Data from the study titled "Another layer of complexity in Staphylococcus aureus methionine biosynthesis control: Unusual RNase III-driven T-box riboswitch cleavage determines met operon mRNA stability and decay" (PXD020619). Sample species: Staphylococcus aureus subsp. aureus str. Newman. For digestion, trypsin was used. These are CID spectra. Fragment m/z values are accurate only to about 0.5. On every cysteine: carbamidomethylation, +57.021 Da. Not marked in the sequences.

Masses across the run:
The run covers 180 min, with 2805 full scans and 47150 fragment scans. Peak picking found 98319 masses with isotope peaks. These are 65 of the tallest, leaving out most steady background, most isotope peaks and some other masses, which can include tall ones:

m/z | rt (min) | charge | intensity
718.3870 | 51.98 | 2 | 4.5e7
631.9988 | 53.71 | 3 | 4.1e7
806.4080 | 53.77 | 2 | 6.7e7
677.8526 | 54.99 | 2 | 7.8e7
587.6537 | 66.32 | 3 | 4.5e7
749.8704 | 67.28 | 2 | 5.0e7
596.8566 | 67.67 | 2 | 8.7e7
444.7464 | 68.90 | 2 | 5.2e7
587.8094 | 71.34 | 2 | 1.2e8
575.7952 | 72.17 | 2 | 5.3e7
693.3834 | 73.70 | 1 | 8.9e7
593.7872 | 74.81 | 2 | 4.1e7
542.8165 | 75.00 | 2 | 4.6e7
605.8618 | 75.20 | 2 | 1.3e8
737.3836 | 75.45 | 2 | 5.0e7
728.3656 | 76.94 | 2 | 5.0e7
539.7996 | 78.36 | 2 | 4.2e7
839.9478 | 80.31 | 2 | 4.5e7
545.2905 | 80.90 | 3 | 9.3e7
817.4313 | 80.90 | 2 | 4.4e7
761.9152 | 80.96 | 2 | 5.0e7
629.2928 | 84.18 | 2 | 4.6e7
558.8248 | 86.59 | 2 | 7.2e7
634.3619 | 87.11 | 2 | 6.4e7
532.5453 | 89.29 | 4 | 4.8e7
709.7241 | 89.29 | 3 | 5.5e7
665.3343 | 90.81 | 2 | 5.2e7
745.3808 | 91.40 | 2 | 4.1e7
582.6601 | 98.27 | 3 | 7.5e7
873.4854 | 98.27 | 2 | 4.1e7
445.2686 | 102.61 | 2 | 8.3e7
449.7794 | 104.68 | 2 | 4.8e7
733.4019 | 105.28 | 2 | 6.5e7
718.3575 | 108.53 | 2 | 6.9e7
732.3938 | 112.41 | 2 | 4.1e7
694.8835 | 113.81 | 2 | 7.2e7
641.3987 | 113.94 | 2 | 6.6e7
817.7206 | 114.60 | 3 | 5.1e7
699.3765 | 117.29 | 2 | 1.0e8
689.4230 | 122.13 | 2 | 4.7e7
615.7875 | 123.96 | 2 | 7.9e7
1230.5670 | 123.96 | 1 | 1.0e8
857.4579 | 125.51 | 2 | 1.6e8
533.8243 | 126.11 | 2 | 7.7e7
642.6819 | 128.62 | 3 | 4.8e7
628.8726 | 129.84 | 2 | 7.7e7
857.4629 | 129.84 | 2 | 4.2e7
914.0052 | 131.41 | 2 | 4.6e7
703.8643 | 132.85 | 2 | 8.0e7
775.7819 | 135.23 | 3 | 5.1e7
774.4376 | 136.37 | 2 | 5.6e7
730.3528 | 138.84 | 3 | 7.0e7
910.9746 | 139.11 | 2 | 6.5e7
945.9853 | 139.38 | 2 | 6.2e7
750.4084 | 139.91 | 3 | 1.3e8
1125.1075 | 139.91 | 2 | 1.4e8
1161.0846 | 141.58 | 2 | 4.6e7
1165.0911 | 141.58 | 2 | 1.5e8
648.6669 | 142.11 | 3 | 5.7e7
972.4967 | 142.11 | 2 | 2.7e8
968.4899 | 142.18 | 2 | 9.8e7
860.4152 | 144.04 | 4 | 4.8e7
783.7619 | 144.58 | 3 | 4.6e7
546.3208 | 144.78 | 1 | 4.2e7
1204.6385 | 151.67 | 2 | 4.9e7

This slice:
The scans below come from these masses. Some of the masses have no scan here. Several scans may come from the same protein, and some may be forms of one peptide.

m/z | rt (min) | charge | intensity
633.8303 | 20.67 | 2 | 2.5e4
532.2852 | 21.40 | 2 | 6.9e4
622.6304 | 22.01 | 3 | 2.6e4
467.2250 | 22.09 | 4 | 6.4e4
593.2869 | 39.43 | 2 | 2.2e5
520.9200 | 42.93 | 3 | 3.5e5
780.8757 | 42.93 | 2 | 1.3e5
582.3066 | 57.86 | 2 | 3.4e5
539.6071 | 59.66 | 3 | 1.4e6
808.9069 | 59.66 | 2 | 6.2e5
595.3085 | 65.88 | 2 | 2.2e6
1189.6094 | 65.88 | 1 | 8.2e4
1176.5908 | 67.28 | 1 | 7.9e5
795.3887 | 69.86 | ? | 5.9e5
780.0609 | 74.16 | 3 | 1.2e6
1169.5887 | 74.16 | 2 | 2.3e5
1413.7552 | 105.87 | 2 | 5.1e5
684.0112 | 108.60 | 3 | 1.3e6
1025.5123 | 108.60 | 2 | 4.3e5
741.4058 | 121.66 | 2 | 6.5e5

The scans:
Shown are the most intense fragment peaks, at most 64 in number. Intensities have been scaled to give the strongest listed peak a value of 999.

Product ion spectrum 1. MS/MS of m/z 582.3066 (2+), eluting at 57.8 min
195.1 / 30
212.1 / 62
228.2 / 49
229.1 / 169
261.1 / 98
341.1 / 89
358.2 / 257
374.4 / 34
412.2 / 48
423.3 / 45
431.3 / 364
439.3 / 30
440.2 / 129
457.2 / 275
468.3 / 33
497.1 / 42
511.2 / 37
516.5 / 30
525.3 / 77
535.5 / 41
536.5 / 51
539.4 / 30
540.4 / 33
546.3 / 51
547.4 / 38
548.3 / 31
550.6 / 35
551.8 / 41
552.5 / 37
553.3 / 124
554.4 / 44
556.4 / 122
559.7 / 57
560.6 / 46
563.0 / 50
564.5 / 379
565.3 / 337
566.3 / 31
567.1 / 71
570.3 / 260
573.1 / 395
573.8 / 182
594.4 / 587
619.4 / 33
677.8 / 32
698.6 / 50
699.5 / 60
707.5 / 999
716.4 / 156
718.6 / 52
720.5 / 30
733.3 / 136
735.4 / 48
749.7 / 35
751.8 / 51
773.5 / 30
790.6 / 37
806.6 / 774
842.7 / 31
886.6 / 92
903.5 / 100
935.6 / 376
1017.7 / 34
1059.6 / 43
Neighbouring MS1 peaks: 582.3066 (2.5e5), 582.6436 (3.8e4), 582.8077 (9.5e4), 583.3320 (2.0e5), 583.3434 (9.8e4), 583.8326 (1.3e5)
Best hit: NNEVLYGINK
Estimated confidence: high, 99%
Annotated peaks:
195.1 / 30 [n/a]
212.1 / 62 [b2-17]
228.2 / 49 [n/a]
229.1 / 169 [b2]
261.1 / 98 [y2]
341.1 / 89 [b3-17]
358.2 / 257 [b3]
374.4 / 34 [y3]
412.2 / 48 [n/a]
423.3 / 45 [n/a]
431.3 / 364 [y4]
439.3 / 30 [b4-18]
440.2 / 129 [b4-17]
457.2 / 275 [b4]
468.3 / 33 [y8^2]
497.1 / 42 [n/a]
511.2 / 37 [n/a]
516.5 / 30 [n/a]
525.3 / 77 [y9^2]
535.5 / 41 [n/a]
536.5 / 51 [n/a]
539.4 / 30 [n/a]
540.4 / 33 [n/a]
546.3 / 51 [n/a]
547.4 / 38 [n/a]
548.3 / 31 [n/a]
550.6 / 35 [n/a]
551.8 / 41 [n/a]
552.5 / 37 [n/a]
553.3 / 124 [b5-17]
554.4 / 44 [b5-17 iso1]
556.4 / 122 [n/a]
559.7 / 57 [n/a]
560.6 / 46 [n/a]
563.0 / 50 [n/a]
564.5 / 379 [n/a]
565.3 / 337 [n/a]
566.3 / 31 [n/a]
567.1 / 71 [n/a]
570.3 / 260 [b5]
573.1 / 395 [precursor-18^2]
573.8 / 182 [n/a]
594.4 / 587 [y5]
619.4 / 33 [n/a]
677.8 / 32 [n/a]
698.6 / 50 [n/a]
699.5 / 60 [n/a]
707.5 / 999 [y6]
716.4 / 156 [b6-17]
718.6 / 52 [n/a]
720.5 / 30 [n/a]
733.3 / 136 [b6]
735.4 / 48 [n/a]
749.7 / 35 [n/a]
751.8 / 51 [n/a]
773.5 / 30 [n/a]
790.6 / 37 [b7]
806.6 / 774 [y7]
842.7 / 31 [n/a]
886.6 / 92 [b8-17]
903.5 / 100 [b8]
935.6 / 376 [y8]
1017.7 / 34 [b9]
1059.6 / 43 [n/a]

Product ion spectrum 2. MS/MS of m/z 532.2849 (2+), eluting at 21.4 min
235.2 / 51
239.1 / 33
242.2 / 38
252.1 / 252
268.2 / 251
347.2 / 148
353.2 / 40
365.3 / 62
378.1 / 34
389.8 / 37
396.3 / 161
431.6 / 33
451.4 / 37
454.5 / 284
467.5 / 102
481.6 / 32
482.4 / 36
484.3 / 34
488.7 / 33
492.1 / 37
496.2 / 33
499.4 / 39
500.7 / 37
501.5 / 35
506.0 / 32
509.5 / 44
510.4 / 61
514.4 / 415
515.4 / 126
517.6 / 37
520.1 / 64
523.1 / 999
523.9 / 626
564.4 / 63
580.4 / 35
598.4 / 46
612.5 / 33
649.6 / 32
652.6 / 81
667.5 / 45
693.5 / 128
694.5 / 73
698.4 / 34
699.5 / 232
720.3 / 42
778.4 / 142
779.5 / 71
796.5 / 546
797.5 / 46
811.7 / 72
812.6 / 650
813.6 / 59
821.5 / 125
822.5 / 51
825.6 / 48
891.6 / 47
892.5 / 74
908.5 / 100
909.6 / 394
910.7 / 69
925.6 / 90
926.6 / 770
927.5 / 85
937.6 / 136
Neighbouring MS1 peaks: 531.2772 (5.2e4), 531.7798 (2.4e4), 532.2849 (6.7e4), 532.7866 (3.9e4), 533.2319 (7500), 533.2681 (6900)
Best hit: HNLTNSEIK(+8.01)
Estimated confidence: high, 99%
Annotated peaks:
235.2 / 51 [b2-17]
239.1 / 33 [n/a]
242.2 / 38 [n/a]
252.1 / 252 [b2]
268.2 / 251 [y2]
347.2 / 148 [b3-18]
353.2 / 40 [n/a]
365.3 / 62 [b3]
378.1 / 34 [n/a]
389.8 / 37 [n/a]
396.3 / 161 [n/a]
431.6 / 33 [n/a]
451.4 / 37 [n/a]
454.5 / 284 [n/a]
467.5 / 102 [n/a]
481.6 / 32 [n/a]
482.4 / 36 [n/a]
484.3 / 34 [y4]
488.7 / 33 [n/a]
492.1 / 37 [n/a]
496.2 / 33 [n/a]
499.4 / 39 [n/a]
500.7 / 37 [n/a]
501.5 / 35 [n/a]
506.0 / 32 [n/a]
509.5 / 44 [n/a]
510.4 / 61 [n/a]
514.4 / 415 [n/a]
515.4 / 126 [n/a]
517.6 / 37 [n/a]
520.1 / 64 [n/a]
523.1 / 999 [precursor-18^2]
523.9 / 626 [n/a]
564.4 / 63 [n/a]
580.4 / 35 [n/a]
598.4 / 46 [y5]
612.5 / 33 [n/a]
649.6 / 32 [n/a]
652.6 / 81 [n/a]
667.5 / 45 [b6]
693.5 / 128 [n/a]
694.5 / 73 [n/a]
698.4 / 34 [n/a]
699.5 / 232 [y6]
720.3 / 42 [n/a]
778.4 / 142 [b7-18]
779.5 / 71 [n/a]
796.5 / 546 [b7]
797.5 / 46 [b7 iso1]
811.7 / 72 [n/a]
812.6 / 650 [y7]
813.6 / 59 [y7 iso1]
821.5 / 125 [n/a]
822.5 / 51 [n/a]
825.6 / 48 [n/a]
891.6 / 47 [b8-18]
892.5 / 74 [b8-17]
908.5 / 100 [n/a]
909.6 / 394 [b8]
910.7 / 69 [b8 iso1]
925.6 / 90 [n/a]
926.6 / 770 [y8]
927.5 / 85 [y8 iso1]
937.6 / 136 [n/a]

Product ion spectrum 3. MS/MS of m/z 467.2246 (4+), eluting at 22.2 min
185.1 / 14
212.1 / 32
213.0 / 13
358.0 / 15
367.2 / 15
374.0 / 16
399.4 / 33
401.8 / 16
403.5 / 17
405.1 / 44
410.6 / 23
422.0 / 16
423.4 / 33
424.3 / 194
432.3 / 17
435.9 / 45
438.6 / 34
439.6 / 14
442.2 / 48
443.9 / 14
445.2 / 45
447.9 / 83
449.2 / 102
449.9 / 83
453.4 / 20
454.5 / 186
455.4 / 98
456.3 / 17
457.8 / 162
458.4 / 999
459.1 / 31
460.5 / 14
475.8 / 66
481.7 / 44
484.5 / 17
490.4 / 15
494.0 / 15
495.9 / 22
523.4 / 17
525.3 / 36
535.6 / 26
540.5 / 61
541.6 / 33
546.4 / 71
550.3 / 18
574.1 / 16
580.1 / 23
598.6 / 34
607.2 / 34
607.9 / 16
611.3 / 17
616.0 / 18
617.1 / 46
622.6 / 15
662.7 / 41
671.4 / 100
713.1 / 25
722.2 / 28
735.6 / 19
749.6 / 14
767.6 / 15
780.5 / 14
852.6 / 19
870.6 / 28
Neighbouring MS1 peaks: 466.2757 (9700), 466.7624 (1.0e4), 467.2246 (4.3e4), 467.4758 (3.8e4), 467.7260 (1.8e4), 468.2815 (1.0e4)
Best hit: QDHPHAHYINQTPDGK(+8.01)
Estimated confidence: high, 99%
Annotated peaks:
185.1 / 14 [n/a]
212.1 / 32 [y2]
213.0 / 13 [n/a]
358.0 / 15 [n/a]
367.2 / 15 [n/a]
374.0 / 16 [n/a]
399.4 / 33 [n/a]
401.8 / 16 [n/a]
403.5 / 17 [n/a]
405.1 / 44 [n/a]
410.6 / 23 [n/a]
422.0 / 16 [n/a]
423.4 / 33 [n/a]
424.3 / 194 [y4]
432.3 / 17 [n/a]
435.9 / 45 [n/a]
438.6 / 34 [n/a]
439.6 / 14 [n/a]
442.2 / 48 [n/a]
443.9 / 14 [n/a]
445.2 / 45 [n/a]
447.9 / 83 [b11^3]
449.2 / 102 [n/a]
449.9 / 83 [n/a]
453.4 / 20 [n/a]
454.5 / 186 [n/a]
455.4 / 98 [n/a]
456.3 / 17 [n/a]
457.8 / 162 [y12-18^3]
458.4 / 999 [n/a]
459.1 / 31 [n/a]
460.5 / 14 [n/a]
475.8 / 66 [n/a]
481.7 / 44 [n/a]
484.5 / 17 [n/a]
490.4 / 15 [n/a]
494.0 / 15 [n/a]
495.9 / 22 [n/a]
523.4 / 17 [n/a]
525.3 / 36 [y5]
535.6 / 26 [n/a]
540.5 / 61 [n/a]
541.6 / 33 [n/a]
546.4 / 71 [n/a]
550.3 / 18 [n/a]
574.1 / 16 [n/a]
580.1 / 23 [n/a]
598.6 / 34 [n/a]
607.2 / 34 [b10^2]
607.9 / 16 [n/a]
611.3 / 17 [n/a]
616.0 / 18 [n/a]
617.1 / 46 [n/a]
622.6 / 15 [n/a]
662.7 / 41 [n/a]
671.4 / 100 [b11^2]
713.1 / 25 [n/a]
722.2 / 28 [n/a]
735.6 / 19 [n/a]
749.6 / 14 [n/a]
767.6 / 15 [n/a]
780.5 / 14 [n/a]
852.6 / 19 [n/a]
870.6 / 28 [n/a]

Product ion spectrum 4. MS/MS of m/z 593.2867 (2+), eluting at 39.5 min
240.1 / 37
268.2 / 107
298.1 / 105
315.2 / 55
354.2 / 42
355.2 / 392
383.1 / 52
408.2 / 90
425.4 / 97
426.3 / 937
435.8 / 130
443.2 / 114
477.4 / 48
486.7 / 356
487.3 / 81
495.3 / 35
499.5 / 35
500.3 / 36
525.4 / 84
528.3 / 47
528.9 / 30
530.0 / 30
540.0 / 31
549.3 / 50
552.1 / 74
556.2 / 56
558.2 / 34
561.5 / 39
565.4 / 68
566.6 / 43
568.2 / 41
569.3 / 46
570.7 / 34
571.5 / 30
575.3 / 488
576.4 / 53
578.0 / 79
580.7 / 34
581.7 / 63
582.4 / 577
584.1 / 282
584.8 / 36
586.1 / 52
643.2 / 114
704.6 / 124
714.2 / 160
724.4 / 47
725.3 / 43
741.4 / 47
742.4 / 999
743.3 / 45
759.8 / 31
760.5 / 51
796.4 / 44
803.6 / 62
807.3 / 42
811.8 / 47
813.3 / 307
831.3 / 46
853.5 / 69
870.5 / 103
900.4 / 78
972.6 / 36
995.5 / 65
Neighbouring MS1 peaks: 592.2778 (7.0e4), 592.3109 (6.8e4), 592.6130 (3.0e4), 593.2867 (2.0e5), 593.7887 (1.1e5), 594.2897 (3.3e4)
Best hit: EGEQCGVASLK(+8.01)
Estimated confidence: high, 99%
Annotated peaks:
240.1 / 37 [n/a]
268.2 / 107 [y2]
298.1 / 105 [b3-18]
315.2 / 55 [n/a]
354.2 / 42 [n/a]
355.2 / 392 [y3]
383.1 / 52 [n/a]
408.2 / 90 [y4-18]
425.4 / 97 [n/a]
426.3 / 937 [y4]
435.8 / 130 [y8^2]
443.2 / 114 [n/a]
477.4 / 48 [n/a]
486.7 / 356 [n/a]
487.3 / 81 [n/a]
495.3 / 35 [n/a]
499.5 / 35 [n/a]
500.3 / 36 [n/a]
525.4 / 84 [y5]
528.3 / 47 [n/a]
528.9 / 30 [n/a]
530.0 / 30 [n/a]
540.0 / 31 [n/a]
549.3 / 50 [n/a]
552.1 / 74 [n/a]
556.2 / 56 [n/a]
558.2 / 34 [n/a]
561.5 / 39 [n/a]
565.4 / 68 [y6-17]
566.6 / 43 [n/a]
568.2 / 41 [n/a]
569.3 / 46 [n/a]
570.7 / 34 [n/a]
571.5 / 30 [n/a]
575.3 / 488 [n/a]
576.4 / 53 [n/a]
578.0 / 79 [n/a]
580.7 / 34 [n/a]
581.7 / 63 [n/a]
582.4 / 577 [y6]
584.1 / 282 [precursor-18^2]
584.8 / 36 [n/a]
586.1 / 52 [b5-18]
643.2 / 114 [b6-18]
704.6 / 124 [n/a]
714.2 / 160 [n/a]
724.4 / 47 [y7-18]
725.3 / 43 [n/a]
741.4 / 47 [n/a]
742.4 / 999 [y7]
743.3 / 45 [n/a]
759.8 / 31 [n/a]
760.5 / 51 [n/a]
796.4 / 44 [n/a]
803.6 / 62 [n/a]
807.3 / 42 [n/a]
811.8 / 47 [n/a]
813.3 / 307 [b8-18]
831.3 / 46 [b8]
853.5 / 69 [y8-17]
870.5 / 103 [y8]
900.4 / 78 [b9-18]
972.6 / 36 [n/a]
995.5 / 65 [n/a]

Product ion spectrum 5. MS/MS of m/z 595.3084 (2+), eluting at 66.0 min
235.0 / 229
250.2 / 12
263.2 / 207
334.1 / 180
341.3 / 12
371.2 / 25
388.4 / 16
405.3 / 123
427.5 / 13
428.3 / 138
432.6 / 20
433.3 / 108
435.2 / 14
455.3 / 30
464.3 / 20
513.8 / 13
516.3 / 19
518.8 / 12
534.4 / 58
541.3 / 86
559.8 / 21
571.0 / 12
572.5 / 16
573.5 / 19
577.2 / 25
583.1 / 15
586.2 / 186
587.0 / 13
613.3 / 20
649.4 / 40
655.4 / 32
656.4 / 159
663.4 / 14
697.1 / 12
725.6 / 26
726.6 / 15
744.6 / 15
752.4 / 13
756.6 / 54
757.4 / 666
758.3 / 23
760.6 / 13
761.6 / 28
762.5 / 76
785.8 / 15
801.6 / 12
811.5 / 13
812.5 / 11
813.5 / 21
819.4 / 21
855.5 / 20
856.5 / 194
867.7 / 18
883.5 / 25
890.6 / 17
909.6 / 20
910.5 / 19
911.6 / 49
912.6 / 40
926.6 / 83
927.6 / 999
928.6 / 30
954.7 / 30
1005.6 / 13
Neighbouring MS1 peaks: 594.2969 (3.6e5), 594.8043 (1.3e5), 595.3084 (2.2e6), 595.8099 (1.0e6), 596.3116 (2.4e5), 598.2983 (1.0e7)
Best hit: YVAVTDLGADR(+10.01)
Estimated confidence: high, 99%
Annotated peaks:
235.0 / 229 [n/a]
250.2 / 12 [n/a]
263.2 / 207 [b2]
334.1 / 180 [b3]
341.3 / 12 [n/a]
371.2 / 25 [y3]
388.4 / 16 [n/a]
405.3 / 123 [a4]
427.5 / 13 [n/a]
428.3 / 138 [y4]
432.6 / 20 [n/a]
433.3 / 108 [b4]
435.2 / 14 [n/a]
455.3 / 30 [y9-18^2]
464.3 / 20 [n/a]
513.8 / 13 [n/a]
516.3 / 19 [n/a]
518.8 / 12 [n/a]
534.4 / 58 [b5]
541.3 / 86 [y5]
559.8 / 21 [n/a]
571.0 / 12 [n/a]
572.5 / 16 [n/a]
573.5 / 19 [n/a]
577.2 / 25 [n/a]
583.1 / 15 [n/a]
586.2 / 186 [precursor-18^2]
587.0 / 13 [n/a]
613.3 / 20 [n/a]
649.4 / 40 [b6]
655.4 / 32 [n/a]
656.4 / 159 [y6]
663.4 / 14 [n/a]
697.1 / 12 [n/a]
725.6 / 26 [n/a]
726.6 / 15 [n/a]
744.6 / 15 [n/a]
752.4 / 13 [n/a]
756.6 / 54 [n/a]
757.4 / 666 [y7]
758.3 / 23 [y7 iso1]
760.6 / 13 [n/a]
761.6 / 28 [n/a]
762.5 / 76 [b7]
785.8 / 15 [n/a]
801.6 / 12 [n/a]
811.5 / 13 [n/a]
812.5 / 11 [n/a]
813.5 / 21 [n/a]
819.4 / 21 [b8]
855.5 / 20 [n/a]
856.5 / 194 [y8]
867.7 / 18 [n/a]
883.5 / 25 [n/a]
890.6 / 17 [n/a]
909.6 / 20 [y9-18]
910.5 / 19 [n/a]
911.6 / 49 [n/a]
912.6 / 40 [n/a]
926.6 / 83 [n/a]
927.6 / 999 [y9]
928.6 / 30 [y9 iso1]
954.7 / 30 [n/a]
1005.6 / 13 [n/a]

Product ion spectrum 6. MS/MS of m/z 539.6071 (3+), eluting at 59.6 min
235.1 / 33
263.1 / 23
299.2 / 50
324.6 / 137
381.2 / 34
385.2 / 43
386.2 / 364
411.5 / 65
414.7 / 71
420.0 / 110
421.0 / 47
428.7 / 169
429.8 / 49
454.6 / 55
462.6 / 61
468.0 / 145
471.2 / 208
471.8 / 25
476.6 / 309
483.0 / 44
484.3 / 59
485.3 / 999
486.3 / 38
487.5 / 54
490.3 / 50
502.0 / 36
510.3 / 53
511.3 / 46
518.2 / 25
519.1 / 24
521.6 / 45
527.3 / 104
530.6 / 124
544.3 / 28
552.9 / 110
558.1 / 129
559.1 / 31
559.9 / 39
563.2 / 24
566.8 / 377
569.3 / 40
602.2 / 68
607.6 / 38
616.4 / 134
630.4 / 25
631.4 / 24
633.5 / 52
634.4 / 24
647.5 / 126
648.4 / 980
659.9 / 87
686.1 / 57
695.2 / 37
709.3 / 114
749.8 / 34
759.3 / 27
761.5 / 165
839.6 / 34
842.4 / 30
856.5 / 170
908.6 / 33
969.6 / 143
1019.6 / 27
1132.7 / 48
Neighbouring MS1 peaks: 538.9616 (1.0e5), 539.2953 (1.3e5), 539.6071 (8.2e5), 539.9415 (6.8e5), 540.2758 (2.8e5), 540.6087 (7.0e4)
Best hit: LSHDQQFLYVSNR(+10.01)
Estimated confidence: high, 99%
Annotated peaks:
235.1 / 33 [n/a]
263.1 / 23 [n/a]
299.2 / 50 [y2]
324.6 / 137 [y5^2]
381.2 / 34 [n/a]
385.2 / 43 [n/a]
386.2 / 364 [y3]
411.5 / 65 [n/a]
414.7 / 71 [n/a]
420.0 / 110 [b7-18^2]
421.0 / 47 [n/a]
428.7 / 169 [b7^2]
429.8 / 49 [n/a]
454.6 / 55 [n/a]
462.6 / 61 [n/a]
468.0 / 145 [n/a]
471.2 / 208 [n/a]
471.8 / 25 [n/a]
476.6 / 309 [b8-18^2]
483.0 / 44 [n/a]
484.3 / 59 [n/a]
485.3 / 999 [y4]
486.3 / 38 [y4 iso1]
487.5 / 54 [n/a]
490.3 / 50 [n/a]
502.0 / 36 [n/a]
510.3 / 53 [n/a]
511.3 / 46 [n/a]
518.2 / 25 [n/a]
519.1 / 24 [n/a]
521.6 / 45 [n/a]
527.3 / 104 [n/a]
530.6 / 124 [n/a]
544.3 / 28 [n/a]
552.9 / 110 [n/a]
558.1 / 129 [b9-18^2 or b9-17^2]
559.1 / 31 [n/a]
559.9 / 39 [n/a]
563.2 / 24 [n/a]
566.8 / 377 [b9^2]
569.3 / 40 [n/a]
602.2 / 68 [n/a]
607.6 / 38 [n/a]
616.4 / 134 [b10^2]
630.4 / 25 [y5-18]
631.4 / 24 [n/a]
633.5 / 52 [n/a]
634.4 / 24 [n/a]
647.5 / 126 [n/a]
648.4 / 980 [y5]
659.9 / 87 [b11^2]
686.1 / 57 [n/a]
695.2 / 37 [n/a]
709.3 / 114 [b6]
749.8 / 34 [n/a]
759.3 / 27 [n/a]
761.5 / 165 [y6]
839.6 / 34 [n/a]
842.4 / 30 [n/a]
856.5 / 170 [b7]
908.6 / 33 [y7]
969.6 / 143 [b8]
1019.6 / 27 [y8-17]
1132.7 / 48 [b9]

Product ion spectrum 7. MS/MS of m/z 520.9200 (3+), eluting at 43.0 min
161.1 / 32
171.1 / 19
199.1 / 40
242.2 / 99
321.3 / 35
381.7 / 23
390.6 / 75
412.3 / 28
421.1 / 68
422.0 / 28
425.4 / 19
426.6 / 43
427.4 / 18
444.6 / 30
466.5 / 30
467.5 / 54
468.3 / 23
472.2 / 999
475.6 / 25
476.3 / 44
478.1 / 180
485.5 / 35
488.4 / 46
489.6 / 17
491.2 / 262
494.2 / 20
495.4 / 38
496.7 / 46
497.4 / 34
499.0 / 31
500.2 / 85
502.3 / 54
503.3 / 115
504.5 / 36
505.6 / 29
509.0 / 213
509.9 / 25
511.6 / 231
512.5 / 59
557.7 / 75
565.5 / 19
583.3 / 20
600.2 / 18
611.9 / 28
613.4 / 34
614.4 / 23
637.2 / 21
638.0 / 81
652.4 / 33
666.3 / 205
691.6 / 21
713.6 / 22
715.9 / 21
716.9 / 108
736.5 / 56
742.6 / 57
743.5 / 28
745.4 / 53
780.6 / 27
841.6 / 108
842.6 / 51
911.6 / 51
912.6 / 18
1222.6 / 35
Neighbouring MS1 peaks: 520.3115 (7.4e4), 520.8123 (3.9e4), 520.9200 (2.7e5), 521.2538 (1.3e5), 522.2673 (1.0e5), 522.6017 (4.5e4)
Best hit: AGTGCYVSISEDK(+8.01)R(+10.01)
Estimated confidence: fairly high, 90%
Annotated peaks:
161.1 / 32 [n/a]
171.1 / 19 [n/a]
199.1 / 40 [n/a]
242.2 / 99 [n/a]
321.3 / 35 [y2]
381.7 / 23 [n/a]
390.6 / 75 [n/a]
412.3 / 28 [n/a]
421.1 / 68 [n/a]
422.0 / 28 [n/a]
425.4 / 19 [n/a]
426.6 / 43 [n/a]
427.4 / 18 [n/a]
444.6 / 30 [n/a]
466.5 / 30 [n/a]
467.5 / 54 [n/a]
468.3 / 23 [n/a]
472.2 / 999 [y12-18^3]
475.6 / 25 [n/a]
476.3 / 44 [y8^2]
478.1 / 180 [n/a]
485.5 / 35 [n/a]
488.4 / 46 [n/a]
489.6 / 17 [n/a]
491.2 / 262 [n/a]
494.2 / 20 [n/a]
495.4 / 38 [n/a]
496.7 / 46 [n/a]
497.4 / 34 [n/a]
499.0 / 31 [n/a]
500.2 / 85 [n/a]
502.3 / 54 [n/a]
503.3 / 115 [n/a]
504.5 / 36 [n/a]
505.6 / 29 [n/a]
509.0 / 213 [n/a]
509.9 / 25 [n/a]
511.6 / 231 [n/a]
512.5 / 59 [n/a]
557.7 / 75 [y9^2]
565.5 / 19 [n/a]
583.3 / 20 [n/a]
600.2 / 18 [n/a]
611.9 / 28 [n/a]
613.4 / 34 [n/a]
614.4 / 23 [n/a]
637.2 / 21 [n/a]
638.0 / 81 [y10^2]
652.4 / 33 [y5]
666.3 / 205 [y11^2]
691.6 / 21 [n/a]
713.6 / 22 [n/a]
715.9 / 21 [n/a]
716.9 / 108 [y12^2]
736.5 / 56 [n/a]
742.6 / 57 [n/a]
743.5 / 28 [n/a]
745.4 / 53 [y13^2]
780.6 / 27 [n/a]
841.6 / 108 [n/a]
842.6 / 51 [n/a]
911.6 / 51 [n/a]
912.6 / 18 [n/a]
1222.6 / 35 [n/a]

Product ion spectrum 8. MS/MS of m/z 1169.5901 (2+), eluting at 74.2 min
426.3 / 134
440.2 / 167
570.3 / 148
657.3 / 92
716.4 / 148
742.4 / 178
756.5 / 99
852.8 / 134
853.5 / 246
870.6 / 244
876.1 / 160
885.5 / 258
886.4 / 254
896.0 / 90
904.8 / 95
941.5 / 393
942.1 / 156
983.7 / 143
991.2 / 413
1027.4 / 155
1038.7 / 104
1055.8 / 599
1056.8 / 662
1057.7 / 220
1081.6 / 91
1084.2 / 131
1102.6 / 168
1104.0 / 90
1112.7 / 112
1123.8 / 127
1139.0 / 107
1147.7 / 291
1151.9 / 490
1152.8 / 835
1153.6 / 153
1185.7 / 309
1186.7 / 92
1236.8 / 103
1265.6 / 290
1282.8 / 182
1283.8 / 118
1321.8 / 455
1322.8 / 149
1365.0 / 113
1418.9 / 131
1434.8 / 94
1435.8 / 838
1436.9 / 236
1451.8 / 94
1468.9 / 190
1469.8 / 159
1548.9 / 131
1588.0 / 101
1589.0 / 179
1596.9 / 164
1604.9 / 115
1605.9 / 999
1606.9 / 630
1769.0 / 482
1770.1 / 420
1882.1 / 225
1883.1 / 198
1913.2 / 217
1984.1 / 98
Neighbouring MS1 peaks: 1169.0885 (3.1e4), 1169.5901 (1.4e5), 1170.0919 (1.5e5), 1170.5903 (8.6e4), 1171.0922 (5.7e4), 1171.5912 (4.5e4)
Relative to scan 4, the neutral mass is about 1152.61 Da heavier. The peaks in common include that scan's y4, y7 and y8. Moved by the same mass: that scan's b8 to 1984.1 (b18 here).
Best hit: NNEVLYGINK(+8.01)EGEQCGVASLK(+8.01)
Estimated confidence: high, 99%
Annotated peaks:
426.3 / 134 [y4]
440.2 / 167 [b4-17]
570.3 / 148 [b5]
657.3 / 92 [n/a]
716.4 / 148 [b6-17]
742.4 / 178 [y7]
756.5 / 99 [n/a]
852.8 / 134 [n/a]
853.5 / 246 [y8-17]
870.6 / 244 [y8]
876.1 / 160 [y16-18^2]
885.5 / 258 [b8-18]
886.4 / 254 [n/a]
896.0 / 90 [n/a]
904.8 / 95 [n/a]
941.5 / 393 [y17^2]
942.1 / 156 [n/a]
983.7 / 143 [n/a]
991.2 / 413 [y18^2]
1027.4 / 155 [n/a]
1038.7 / 104 [n/a]
1055.8 / 599 [y19^2]
1056.8 / 662 [y10]
1057.7 / 220 [y10 iso1]
1081.6 / 91 [n/a]
1084.2 / 131 [n/a]
1102.6 / 168 [n/a]
1104.0 / 90 [n/a]
1112.7 / 112 [y20^2]
1123.8 / 127 [n/a]
1139.0 / 107 [n/a]
1147.7 / 291 [n/a]
1151.9 / 490 [n/a]
1152.8 / 835 [n/a]
1153.6 / 153 [n/a]
1185.7 / 309 [y11]
1186.7 / 92 [y11 iso1]
1236.8 / 103 [n/a]
1265.6 / 290 [n/a]
1282.8 / 182 [b11]
1283.8 / 118 [b11 iso1]
1321.8 / 455 [y12]
1322.8 / 149 [n/a]
1365.0 / 113 [n/a]
1418.9 / 131 [n/a]
1434.8 / 94 [n/a]
1435.8 / 838 [y13]
1436.9 / 236 [y13 iso1]
1451.8 / 94 [b13-17]
1468.9 / 190 [b13]
1469.8 / 159 [b13 iso1]
1548.9 / 131 [y14]
1588.0 / 101 [y15-18]
1589.0 / 179 [n/a]
1596.9 / 164 [b14]
1604.9 / 115 [n/a]
1605.9 / 999 [y15]
1606.9 / 630 [y15 iso1]
1769.0 / 482 [y16]
1770.1 / 420 [y16 iso1]
1882.1 / 225 [y17]
1883.1 / 198 [y17 iso1]
1913.2 / 217 [n/a]
1984.1 / 98 [b18]

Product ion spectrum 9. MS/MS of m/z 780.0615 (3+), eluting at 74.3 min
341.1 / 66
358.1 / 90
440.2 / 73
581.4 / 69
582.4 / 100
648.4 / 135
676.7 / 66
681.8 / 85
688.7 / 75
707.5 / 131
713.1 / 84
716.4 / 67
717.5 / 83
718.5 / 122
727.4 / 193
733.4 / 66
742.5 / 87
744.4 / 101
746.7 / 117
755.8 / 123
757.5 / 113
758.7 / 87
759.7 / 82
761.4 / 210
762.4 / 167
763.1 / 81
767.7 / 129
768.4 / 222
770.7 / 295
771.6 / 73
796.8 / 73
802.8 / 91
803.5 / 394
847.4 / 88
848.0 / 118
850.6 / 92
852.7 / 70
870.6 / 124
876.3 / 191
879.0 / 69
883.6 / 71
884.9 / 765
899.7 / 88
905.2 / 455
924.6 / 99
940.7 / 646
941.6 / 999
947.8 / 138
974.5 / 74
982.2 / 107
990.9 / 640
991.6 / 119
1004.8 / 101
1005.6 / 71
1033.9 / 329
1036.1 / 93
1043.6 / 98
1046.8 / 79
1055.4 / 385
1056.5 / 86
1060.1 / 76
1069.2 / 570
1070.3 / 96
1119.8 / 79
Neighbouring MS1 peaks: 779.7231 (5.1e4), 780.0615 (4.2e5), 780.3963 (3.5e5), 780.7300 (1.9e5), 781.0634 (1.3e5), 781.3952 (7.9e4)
The same neutral mass as scan 8, in a different charge state and at about the same time. The peaks in common include scan 8's y7, y8, y17^2, y18^2 and y19^2.
Best hit: NNEVLYGINK(+8.01)EGEQCGVASLK(+8.01)
Estimated confidence: high, 99%
Annotated peaks:
341.1 / 66 [b3-17]
358.1 / 90 [b3]
440.2 / 73 [b4-17]
581.4 / 69 [n/a]
582.4 / 100 [y6]
648.4 / 135 [n/a]
676.7 / 66 [n/a]
681.8 / 85 [n/a]
688.7 / 75 [n/a]
707.5 / 131 [n/a]
713.1 / 84 [n/a]
716.4 / 67 [b6-17]
717.5 / 83 [n/a]
718.5 / 122 [y13^2]
727.4 / 193 [n/a]
733.4 / 66 [b6]
742.5 / 87 [y7]
744.4 / 101 [n/a]
746.7 / 117 [n/a]
755.8 / 123 [n/a]
757.5 / 113 [n/a]
758.7 / 87 [n/a]
759.7 / 82 [n/a]
761.4 / 210 [n/a]
762.4 / 167 [n/a]
763.1 / 81 [n/a]
767.7 / 129 [n/a]
768.4 / 222 [n/a]
770.7 / 295 [n/a]
771.6 / 73 [n/a]
796.8 / 73 [n/a]
802.8 / 91 [n/a]
803.5 / 394 [y15^2]
847.4 / 88 [n/a]
848.0 / 118 [n/a]
850.6 / 92 [n/a]
852.7 / 70 [n/a]
870.6 / 124 [y8]
876.3 / 191 [n/a]
879.0 / 69 [b15^2]
883.6 / 71 [n/a]
884.9 / 765 [y16^2]
899.7 / 88 [n/a]
905.2 / 455 [n/a]
924.6 / 99 [n/a]
940.7 / 646 [n/a]
941.6 / 999 [y17^2]
947.8 / 138 [n/a]
974.5 / 74 [n/a]
982.2 / 107 [n/a]
990.9 / 640 [y18^2]
991.6 / 119 [n/a]
1004.8 / 101 [n/a]
1005.6 / 71 [n/a]
1033.9 / 329 [n/a]
1036.1 / 93 [b19^2]
1043.6 / 98 [n/a]
1046.8 / 79 [n/a]
1055.4 / 385 [y19^2]
1056.5 / 86 [n/a]
1060.1 / 76 [n/a]
1069.2 / 570 [n/a]
1070.3 / 96 [n/a]
1119.8 / 79 [n/a]

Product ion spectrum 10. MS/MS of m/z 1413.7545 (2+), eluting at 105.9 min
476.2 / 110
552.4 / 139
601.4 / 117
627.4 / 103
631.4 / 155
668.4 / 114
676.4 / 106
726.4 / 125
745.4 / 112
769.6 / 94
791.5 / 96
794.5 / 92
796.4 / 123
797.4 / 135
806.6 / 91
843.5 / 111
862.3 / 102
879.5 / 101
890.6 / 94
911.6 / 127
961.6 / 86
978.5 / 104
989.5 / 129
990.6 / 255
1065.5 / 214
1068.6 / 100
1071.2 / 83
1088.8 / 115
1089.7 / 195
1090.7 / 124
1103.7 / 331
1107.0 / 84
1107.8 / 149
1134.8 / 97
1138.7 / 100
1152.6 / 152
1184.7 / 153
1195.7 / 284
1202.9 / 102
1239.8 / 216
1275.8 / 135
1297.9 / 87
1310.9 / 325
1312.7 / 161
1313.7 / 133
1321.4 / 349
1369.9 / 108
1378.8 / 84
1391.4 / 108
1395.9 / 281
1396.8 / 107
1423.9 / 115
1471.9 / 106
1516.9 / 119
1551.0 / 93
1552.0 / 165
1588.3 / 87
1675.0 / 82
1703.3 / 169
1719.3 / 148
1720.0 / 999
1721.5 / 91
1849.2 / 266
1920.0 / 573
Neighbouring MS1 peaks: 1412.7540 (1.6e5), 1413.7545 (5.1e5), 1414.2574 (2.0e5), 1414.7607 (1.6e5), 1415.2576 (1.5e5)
Best hit: GQPQVIANVAEPAQIASSPNTDVLLQR(+10.01)
Estimated confidence: fairly high, 90%
Annotated peaks:
476.2 / 110 [n/a]
552.4 / 139 [n/a]
601.4 / 117 [n/a]
627.4 / 103 [n/a]
631.4 / 155 [n/a]
668.4 / 114 [n/a]
676.4 / 106 [b7-18]
726.4 / 125 [n/a]
745.4 / 112 [n/a]
769.6 / 94 [n/a]
791.5 / 96 [b8-17]
794.5 / 92 [n/a]
796.4 / 123 [n/a]
797.4 / 135 [n/a]
806.6 / 91 [n/a]
843.5 / 111 [n/a]
862.3 / 102 [n/a]
879.5 / 101 [a9]
890.6 / 94 [b9-17]
911.6 / 127 [n/a]
961.6 / 86 [b10-17]
978.5 / 104 [b10]
989.5 / 129 [n/a]
990.6 / 255 [n/a]
1065.5 / 214 [y9]
1068.6 / 100 [n/a]
1071.2 / 83 [n/a]
1088.8 / 115 [n/a]
1089.7 / 195 [b11-18]
1090.7 / 124 [n/a]
1103.7 / 331 [n/a]
1107.0 / 84 [n/a]
1107.8 / 149 [b11]
1134.8 / 97 [y10-18]
1138.7 / 100 [n/a]
1152.6 / 152 [y10]
1184.7 / 153 [n/a]
1195.7 / 284 [n/a]
1202.9 / 102 [n/a]
1239.8 / 216 [y11]
1275.8 / 135 [b13]
1297.9 / 87 [n/a]
1310.9 / 325 [y12]
1312.7 / 161 [n/a]
1313.7 / 133 [n/a]
1321.4 / 349 [y25^2]
1369.9 / 108 [n/a]
1378.8 / 84 [n/a]
1391.4 / 108 [n/a]
1395.9 / 281 [n/a]
1396.8 / 107 [n/a]
1423.9 / 115 [y13]
1471.9 / 106 [n/a]
1516.9 / 119 [b15]
1551.0 / 93 [n/a]
1552.0 / 165 [y14]
1588.3 / 87 [n/a]
1675.0 / 82 [b17]
1703.3 / 169 [n/a]
1719.3 / 148 [n/a]
1720.0 / 999 [y16]
1721.5 / 91 [n/a]
1849.2 / 266 [y17]
1920.0 / 573 [y18]

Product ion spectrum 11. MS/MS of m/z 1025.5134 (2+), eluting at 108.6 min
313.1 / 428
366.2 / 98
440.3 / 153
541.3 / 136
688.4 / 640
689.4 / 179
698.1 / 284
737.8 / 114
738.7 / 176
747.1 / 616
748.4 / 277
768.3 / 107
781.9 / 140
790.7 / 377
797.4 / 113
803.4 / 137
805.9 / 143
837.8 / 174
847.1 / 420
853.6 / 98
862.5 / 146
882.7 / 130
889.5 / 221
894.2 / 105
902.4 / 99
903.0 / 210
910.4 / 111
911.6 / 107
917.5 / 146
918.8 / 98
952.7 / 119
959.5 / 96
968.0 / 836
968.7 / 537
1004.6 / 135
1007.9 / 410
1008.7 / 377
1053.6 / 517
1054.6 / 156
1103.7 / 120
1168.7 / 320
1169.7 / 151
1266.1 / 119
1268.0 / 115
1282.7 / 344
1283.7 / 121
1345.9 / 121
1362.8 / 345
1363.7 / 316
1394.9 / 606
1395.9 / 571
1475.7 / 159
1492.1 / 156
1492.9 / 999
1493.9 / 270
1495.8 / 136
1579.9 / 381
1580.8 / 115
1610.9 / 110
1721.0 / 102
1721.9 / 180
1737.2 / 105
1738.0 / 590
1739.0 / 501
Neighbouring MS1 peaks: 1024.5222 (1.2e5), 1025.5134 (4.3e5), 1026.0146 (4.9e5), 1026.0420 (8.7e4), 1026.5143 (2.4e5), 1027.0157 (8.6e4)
Best hit: DLELSPINDK(+8.01)NDFLDQR(+10.01)
Estimated confidence: high, 99%
Annotated peaks:
313.1 / 428 [y2]
366.2 / 98 [n/a]
440.3 / 153 [n/a]
541.3 / 136 [y4]
688.4 / 640 [y5]
689.4 / 179 [y5 iso1]
698.1 / 284 [n/a]
737.8 / 114 [n/a]
738.7 / 176 [n/a]
747.1 / 616 [y12^2]
748.4 / 277 [n/a]
768.3 / 107 [b7]
781.9 / 140 [n/a]
790.7 / 377 [y13^2]
797.4 / 113 [n/a]
803.4 / 137 [y6]
805.9 / 143 [n/a]
837.8 / 174 [n/a]
847.1 / 420 [y14^2]
853.6 / 98 [n/a]
862.5 / 146 [n/a]
882.7 / 130 [b8]
889.5 / 221 [n/a]
894.2 / 105 [n/a]
902.4 / 99 [n/a]
903.0 / 210 [n/a]
910.4 / 111 [n/a]
911.6 / 107 [n/a]
917.5 / 146 [y7]
918.8 / 98 [n/a]
952.7 / 119 [n/a]
959.5 / 96 [n/a]
968.0 / 836 [y16^2]
968.7 / 537 [n/a]
1004.6 / 135 [n/a]
1007.9 / 410 [n/a]
1008.7 / 377 [n/a]
1053.6 / 517 [y8]
1054.6 / 156 [y8 iso1]
1103.7 / 120 [n/a]
1168.7 / 320 [y9]
1169.7 / 151 [y9 iso1]
1266.1 / 119 [n/a]
1268.0 / 115 [n/a]
1282.7 / 344 [y10]
1283.7 / 121 [y10 iso1]
1345.9 / 121 [b12-17]
1362.8 / 345 [b12]
1363.7 / 316 [b12 iso1]
1394.9 / 606 [n/a]
1395.9 / 571 [n/a]
1475.7 / 159 [y12-17]
1492.1 / 156 [n/a]
1492.9 / 999 [y12]
1493.9 / 270 [y12 iso1]
1495.8 / 136 [n/a]
1579.9 / 381 [y13]
1580.8 / 115 [y13 iso1]
1610.9 / 110 [n/a]
1721.0 / 102 [b15-17]
1721.9 / 180 [n/a]
1737.2 / 105 [n/a]
1738.0 / 590 [b15]
1739.0 / 501 [b15 iso1]

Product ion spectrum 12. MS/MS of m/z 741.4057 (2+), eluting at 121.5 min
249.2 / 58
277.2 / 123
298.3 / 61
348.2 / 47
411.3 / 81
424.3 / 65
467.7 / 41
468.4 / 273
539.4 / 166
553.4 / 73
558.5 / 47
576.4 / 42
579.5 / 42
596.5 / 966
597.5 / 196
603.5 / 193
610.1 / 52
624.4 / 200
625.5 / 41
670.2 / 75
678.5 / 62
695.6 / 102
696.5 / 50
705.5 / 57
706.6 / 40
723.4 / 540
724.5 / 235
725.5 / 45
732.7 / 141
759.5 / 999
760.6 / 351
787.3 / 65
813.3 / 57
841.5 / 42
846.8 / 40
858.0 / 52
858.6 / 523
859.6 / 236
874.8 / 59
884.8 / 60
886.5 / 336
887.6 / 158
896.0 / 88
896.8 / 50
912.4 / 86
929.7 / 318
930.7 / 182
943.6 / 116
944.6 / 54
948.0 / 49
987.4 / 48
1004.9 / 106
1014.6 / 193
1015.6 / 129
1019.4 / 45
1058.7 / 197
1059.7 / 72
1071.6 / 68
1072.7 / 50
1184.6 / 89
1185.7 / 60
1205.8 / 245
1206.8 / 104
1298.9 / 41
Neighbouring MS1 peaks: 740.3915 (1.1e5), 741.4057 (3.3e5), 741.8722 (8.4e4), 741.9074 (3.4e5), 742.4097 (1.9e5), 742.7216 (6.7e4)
Best hit: YLFEAVYGAGIIR(+10.01)
Estimated confidence: high, 99%
Annotated peaks:
249.2 / 58 [a2]
277.2 / 123 [b2]
298.3 / 61 [y2]
348.2 / 47 [n/a]
411.3 / 81 [y3]
424.3 / 65 [b3]
467.7 / 41 [n/a]
468.4 / 273 [y4]
539.4 / 166 [y5]
553.4 / 73 [b4]
558.5 / 47 [n/a]
576.4 / 42 [n/a]
579.5 / 42 [y6-17]
596.5 / 966 [y6]
597.5 / 196 [y6 iso1]
603.5 / 193 [y11^2]
610.1 / 52 [n/a]
624.4 / 200 [b5]
625.5 / 41 [b5 iso1]
670.2 / 75 [n/a]
678.5 / 62 [n/a]
695.6 / 102 [n/a]
696.5 / 50 [n/a]
705.5 / 57 [b6-18]
706.6 / 40 [n/a]
723.4 / 540 [b6]
724.5 / 235 [b6 iso1]
725.5 / 45 [n/a]
732.7 / 141 [precursor-18^2]
759.5 / 999 [y7]
760.6 / 351 [y7 iso1]
787.3 / 65 [n/a]
813.3 / 57 [n/a]
841.5 / 42 [n/a]
846.8 / 40 [n/a]
858.0 / 52 [n/a]
858.6 / 523 [y8]
859.6 / 236 [y8 iso1]
874.8 / 59 [n/a]
884.8 / 60 [n/a]
886.5 / 336 [b7]
887.6 / 158 [b7 iso1]
896.0 / 88 [n/a]
896.8 / 50 [n/a]
912.4 / 86 [n/a]
929.7 / 318 [y9]
930.7 / 182 [y9 iso1]
943.6 / 116 [b8]
944.6 / 54 [b8 iso1]
948.0 / 49 [n/a]
987.4 / 48 [n/a]
1004.9 / 106 [n/a]
1014.6 / 193 [b9]
1015.6 / 129 [b9 iso1]
1019.4 / 45 [n/a]
1058.7 / 197 [y10]
1059.7 / 72 [y10 iso1]
1071.6 / 68 [b10]
1072.7 / 50 [b10 iso1]
1184.6 / 89 [b11]
1185.7 / 60 [b11 iso1]
1205.8 / 245 [y11]
1206.8 / 104 [y11 iso1]
1298.9 / 41 [n/a]

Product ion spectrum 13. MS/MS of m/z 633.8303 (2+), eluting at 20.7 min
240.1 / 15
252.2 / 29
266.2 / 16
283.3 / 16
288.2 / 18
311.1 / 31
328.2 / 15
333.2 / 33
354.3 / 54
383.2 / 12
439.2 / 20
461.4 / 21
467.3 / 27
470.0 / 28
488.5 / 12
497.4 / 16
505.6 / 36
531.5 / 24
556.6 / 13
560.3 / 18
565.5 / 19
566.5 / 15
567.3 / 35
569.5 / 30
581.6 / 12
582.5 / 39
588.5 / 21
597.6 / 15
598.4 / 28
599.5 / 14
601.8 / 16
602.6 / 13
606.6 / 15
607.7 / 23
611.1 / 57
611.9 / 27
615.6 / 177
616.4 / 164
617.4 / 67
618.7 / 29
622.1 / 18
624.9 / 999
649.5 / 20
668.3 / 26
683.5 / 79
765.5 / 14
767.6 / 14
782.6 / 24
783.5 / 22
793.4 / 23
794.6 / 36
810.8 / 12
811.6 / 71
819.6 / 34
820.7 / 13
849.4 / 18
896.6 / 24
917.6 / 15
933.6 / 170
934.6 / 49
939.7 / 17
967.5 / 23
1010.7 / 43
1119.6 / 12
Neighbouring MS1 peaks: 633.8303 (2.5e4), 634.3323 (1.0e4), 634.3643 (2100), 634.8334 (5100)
Best hit: QQAQQTDIAQK(+8.01)
Estimated confidence: high, 99%
Annotated peaks:
240.1 / 15 [n/a]
252.2 / 29 [n/a]
266.2 / 16 [n/a]
283.3 / 16 [n/a]
288.2 / 18 [n/a]
311.1 / 31 [b3-17]
328.2 / 15 [n/a]
333.2 / 33 [n/a]
354.3 / 54 [y3]
383.2 / 12 [n/a]
439.2 / 20 [n/a]
461.4 / 21 [n/a]
467.3 / 27 [y4]
470.0 / 28 [n/a]
488.5 / 12 [n/a]
497.4 / 16 [n/a]
505.6 / 36 [n/a]
531.5 / 24 [n/a]
556.6 / 13 [n/a]
560.3 / 18 [n/a]
565.5 / 19 [n/a]
566.5 / 15 [n/a]
567.3 / 35 [b5-17]
569.5 / 30 [n/a]
581.6 / 12 [n/a]
582.5 / 39 [y5]
588.5 / 21 [n/a]
597.6 / 15 [n/a]
598.4 / 28 [n/a]
599.5 / 14 [n/a]
601.8 / 16 [n/a]
602.6 / 13 [n/a]
606.6 / 15 [n/a]
607.7 / 23 [n/a]
611.1 / 57 [n/a]
611.9 / 27 [n/a]
615.6 / 177 [n/a]
616.4 / 164 [n/a]
617.4 / 67 [n/a]
618.7 / 29 [n/a]
622.1 / 18 [n/a]
624.9 / 999 [precursor-18^2]
649.5 / 20 [n/a]
668.3 / 26 [n/a]
683.5 / 79 [y6]
765.5 / 14 [n/a]
767.6 / 14 [n/a]
782.6 / 24 [n/a]
783.5 / 22 [n/a]
793.4 / 23 [n/a]
794.6 / 36 [y7-17]
810.8 / 12 [n/a]
811.6 / 71 [y7]
819.6 / 34 [n/a]
820.7 / 13 [n/a]
849.4 / 18 [n/a]
896.6 / 24 [b8-17]
917.6 / 15 [n/a]
933.6 / 170 [n/a]
934.6 / 49 [n/a]
939.7 / 17 [n/a]
967.5 / 23 [b9-17]
1010.7 / 43 [y9]
1119.6 / 12 [n/a]

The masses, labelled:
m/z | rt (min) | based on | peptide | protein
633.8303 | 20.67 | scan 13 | QQAQQTDIAQK(+8.01) | dnaX
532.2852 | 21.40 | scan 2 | HNLTNSEIK(+8.01) | Uncharacterized protein (A0A0H3K807)
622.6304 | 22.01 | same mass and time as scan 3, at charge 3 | QDHPHAHYINQTPDGK(+8.01) | SAV1921
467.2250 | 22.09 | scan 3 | QDHPHAHYINQTPDGK(+8.01) | SAV1921
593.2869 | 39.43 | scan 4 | EGEQCGVASLK(+8.01) | SAV1921
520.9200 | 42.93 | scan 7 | AGTGCYVSISEDK(+8.01)R(+10.01) | SAV1921
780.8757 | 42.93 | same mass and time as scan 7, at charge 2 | AGTGCYVSISEDK(+8.01)R(+10.01) | SAV1921
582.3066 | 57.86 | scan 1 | NNEVLYGINK | SAV1921
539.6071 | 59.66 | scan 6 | LSHDQQFLYVSNR(+10.01) | SAV1921
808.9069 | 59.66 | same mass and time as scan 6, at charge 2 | LSHDQQFLYVSNR(+10.01) | SAV1921
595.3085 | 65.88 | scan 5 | YVAVTDLGADR(+10.01) | SAV1921
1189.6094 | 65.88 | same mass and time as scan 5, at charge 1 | YVAVTDLGADR(+10.01) | SAV1921
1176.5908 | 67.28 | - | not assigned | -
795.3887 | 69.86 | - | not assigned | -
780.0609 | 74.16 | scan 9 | NNEVLYGINK(+8.01)EGEQCGVASLK(+8.01) | SAV1921
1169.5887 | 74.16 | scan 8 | NNEVLYGINK(+8.01)EGEQCGVASLK(+8.01) | SAV1921
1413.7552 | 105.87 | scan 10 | GQPQVIANVAEPAQIASSPNTDVLLQR(+10.01) | dnaX
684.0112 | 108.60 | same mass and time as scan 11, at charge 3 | DLELSPINDK(+8.01)NDFLDQR(+10.01) | Uncharacterized protein (A0A0H3K807)
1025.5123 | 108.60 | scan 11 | DLELSPINDK(+8.01)NDFLDQR(+10.01) | Uncharacterized protein (A0A0H3K807)
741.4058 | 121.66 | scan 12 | YLFEAVYGAGIIR(+10.01) | SAV1921

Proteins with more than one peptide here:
- Scans 1, 3, 4, 5, 6, 7, 8, 9 and 12: 8 peptides of Uncharacterized protein SAV1921 (SAV1921, Q99SW6). These scans cover residues 47-67, 85-111, 141-167 and 248-260 of its 342 residues.
- Scans 2 and 11: 2 peptides of Uncharacterized protein (NWMN_0925, A0A0H3K807). These scans cover residues 254-262 and 310-326 of its 405 residues.
- Scans 10 and 13: 2 peptides of DNA-directed DNA polymerase (dnaX, A0A0H3K6D2). These scans cover residues 352-378 and 539-549 of its 565 residues.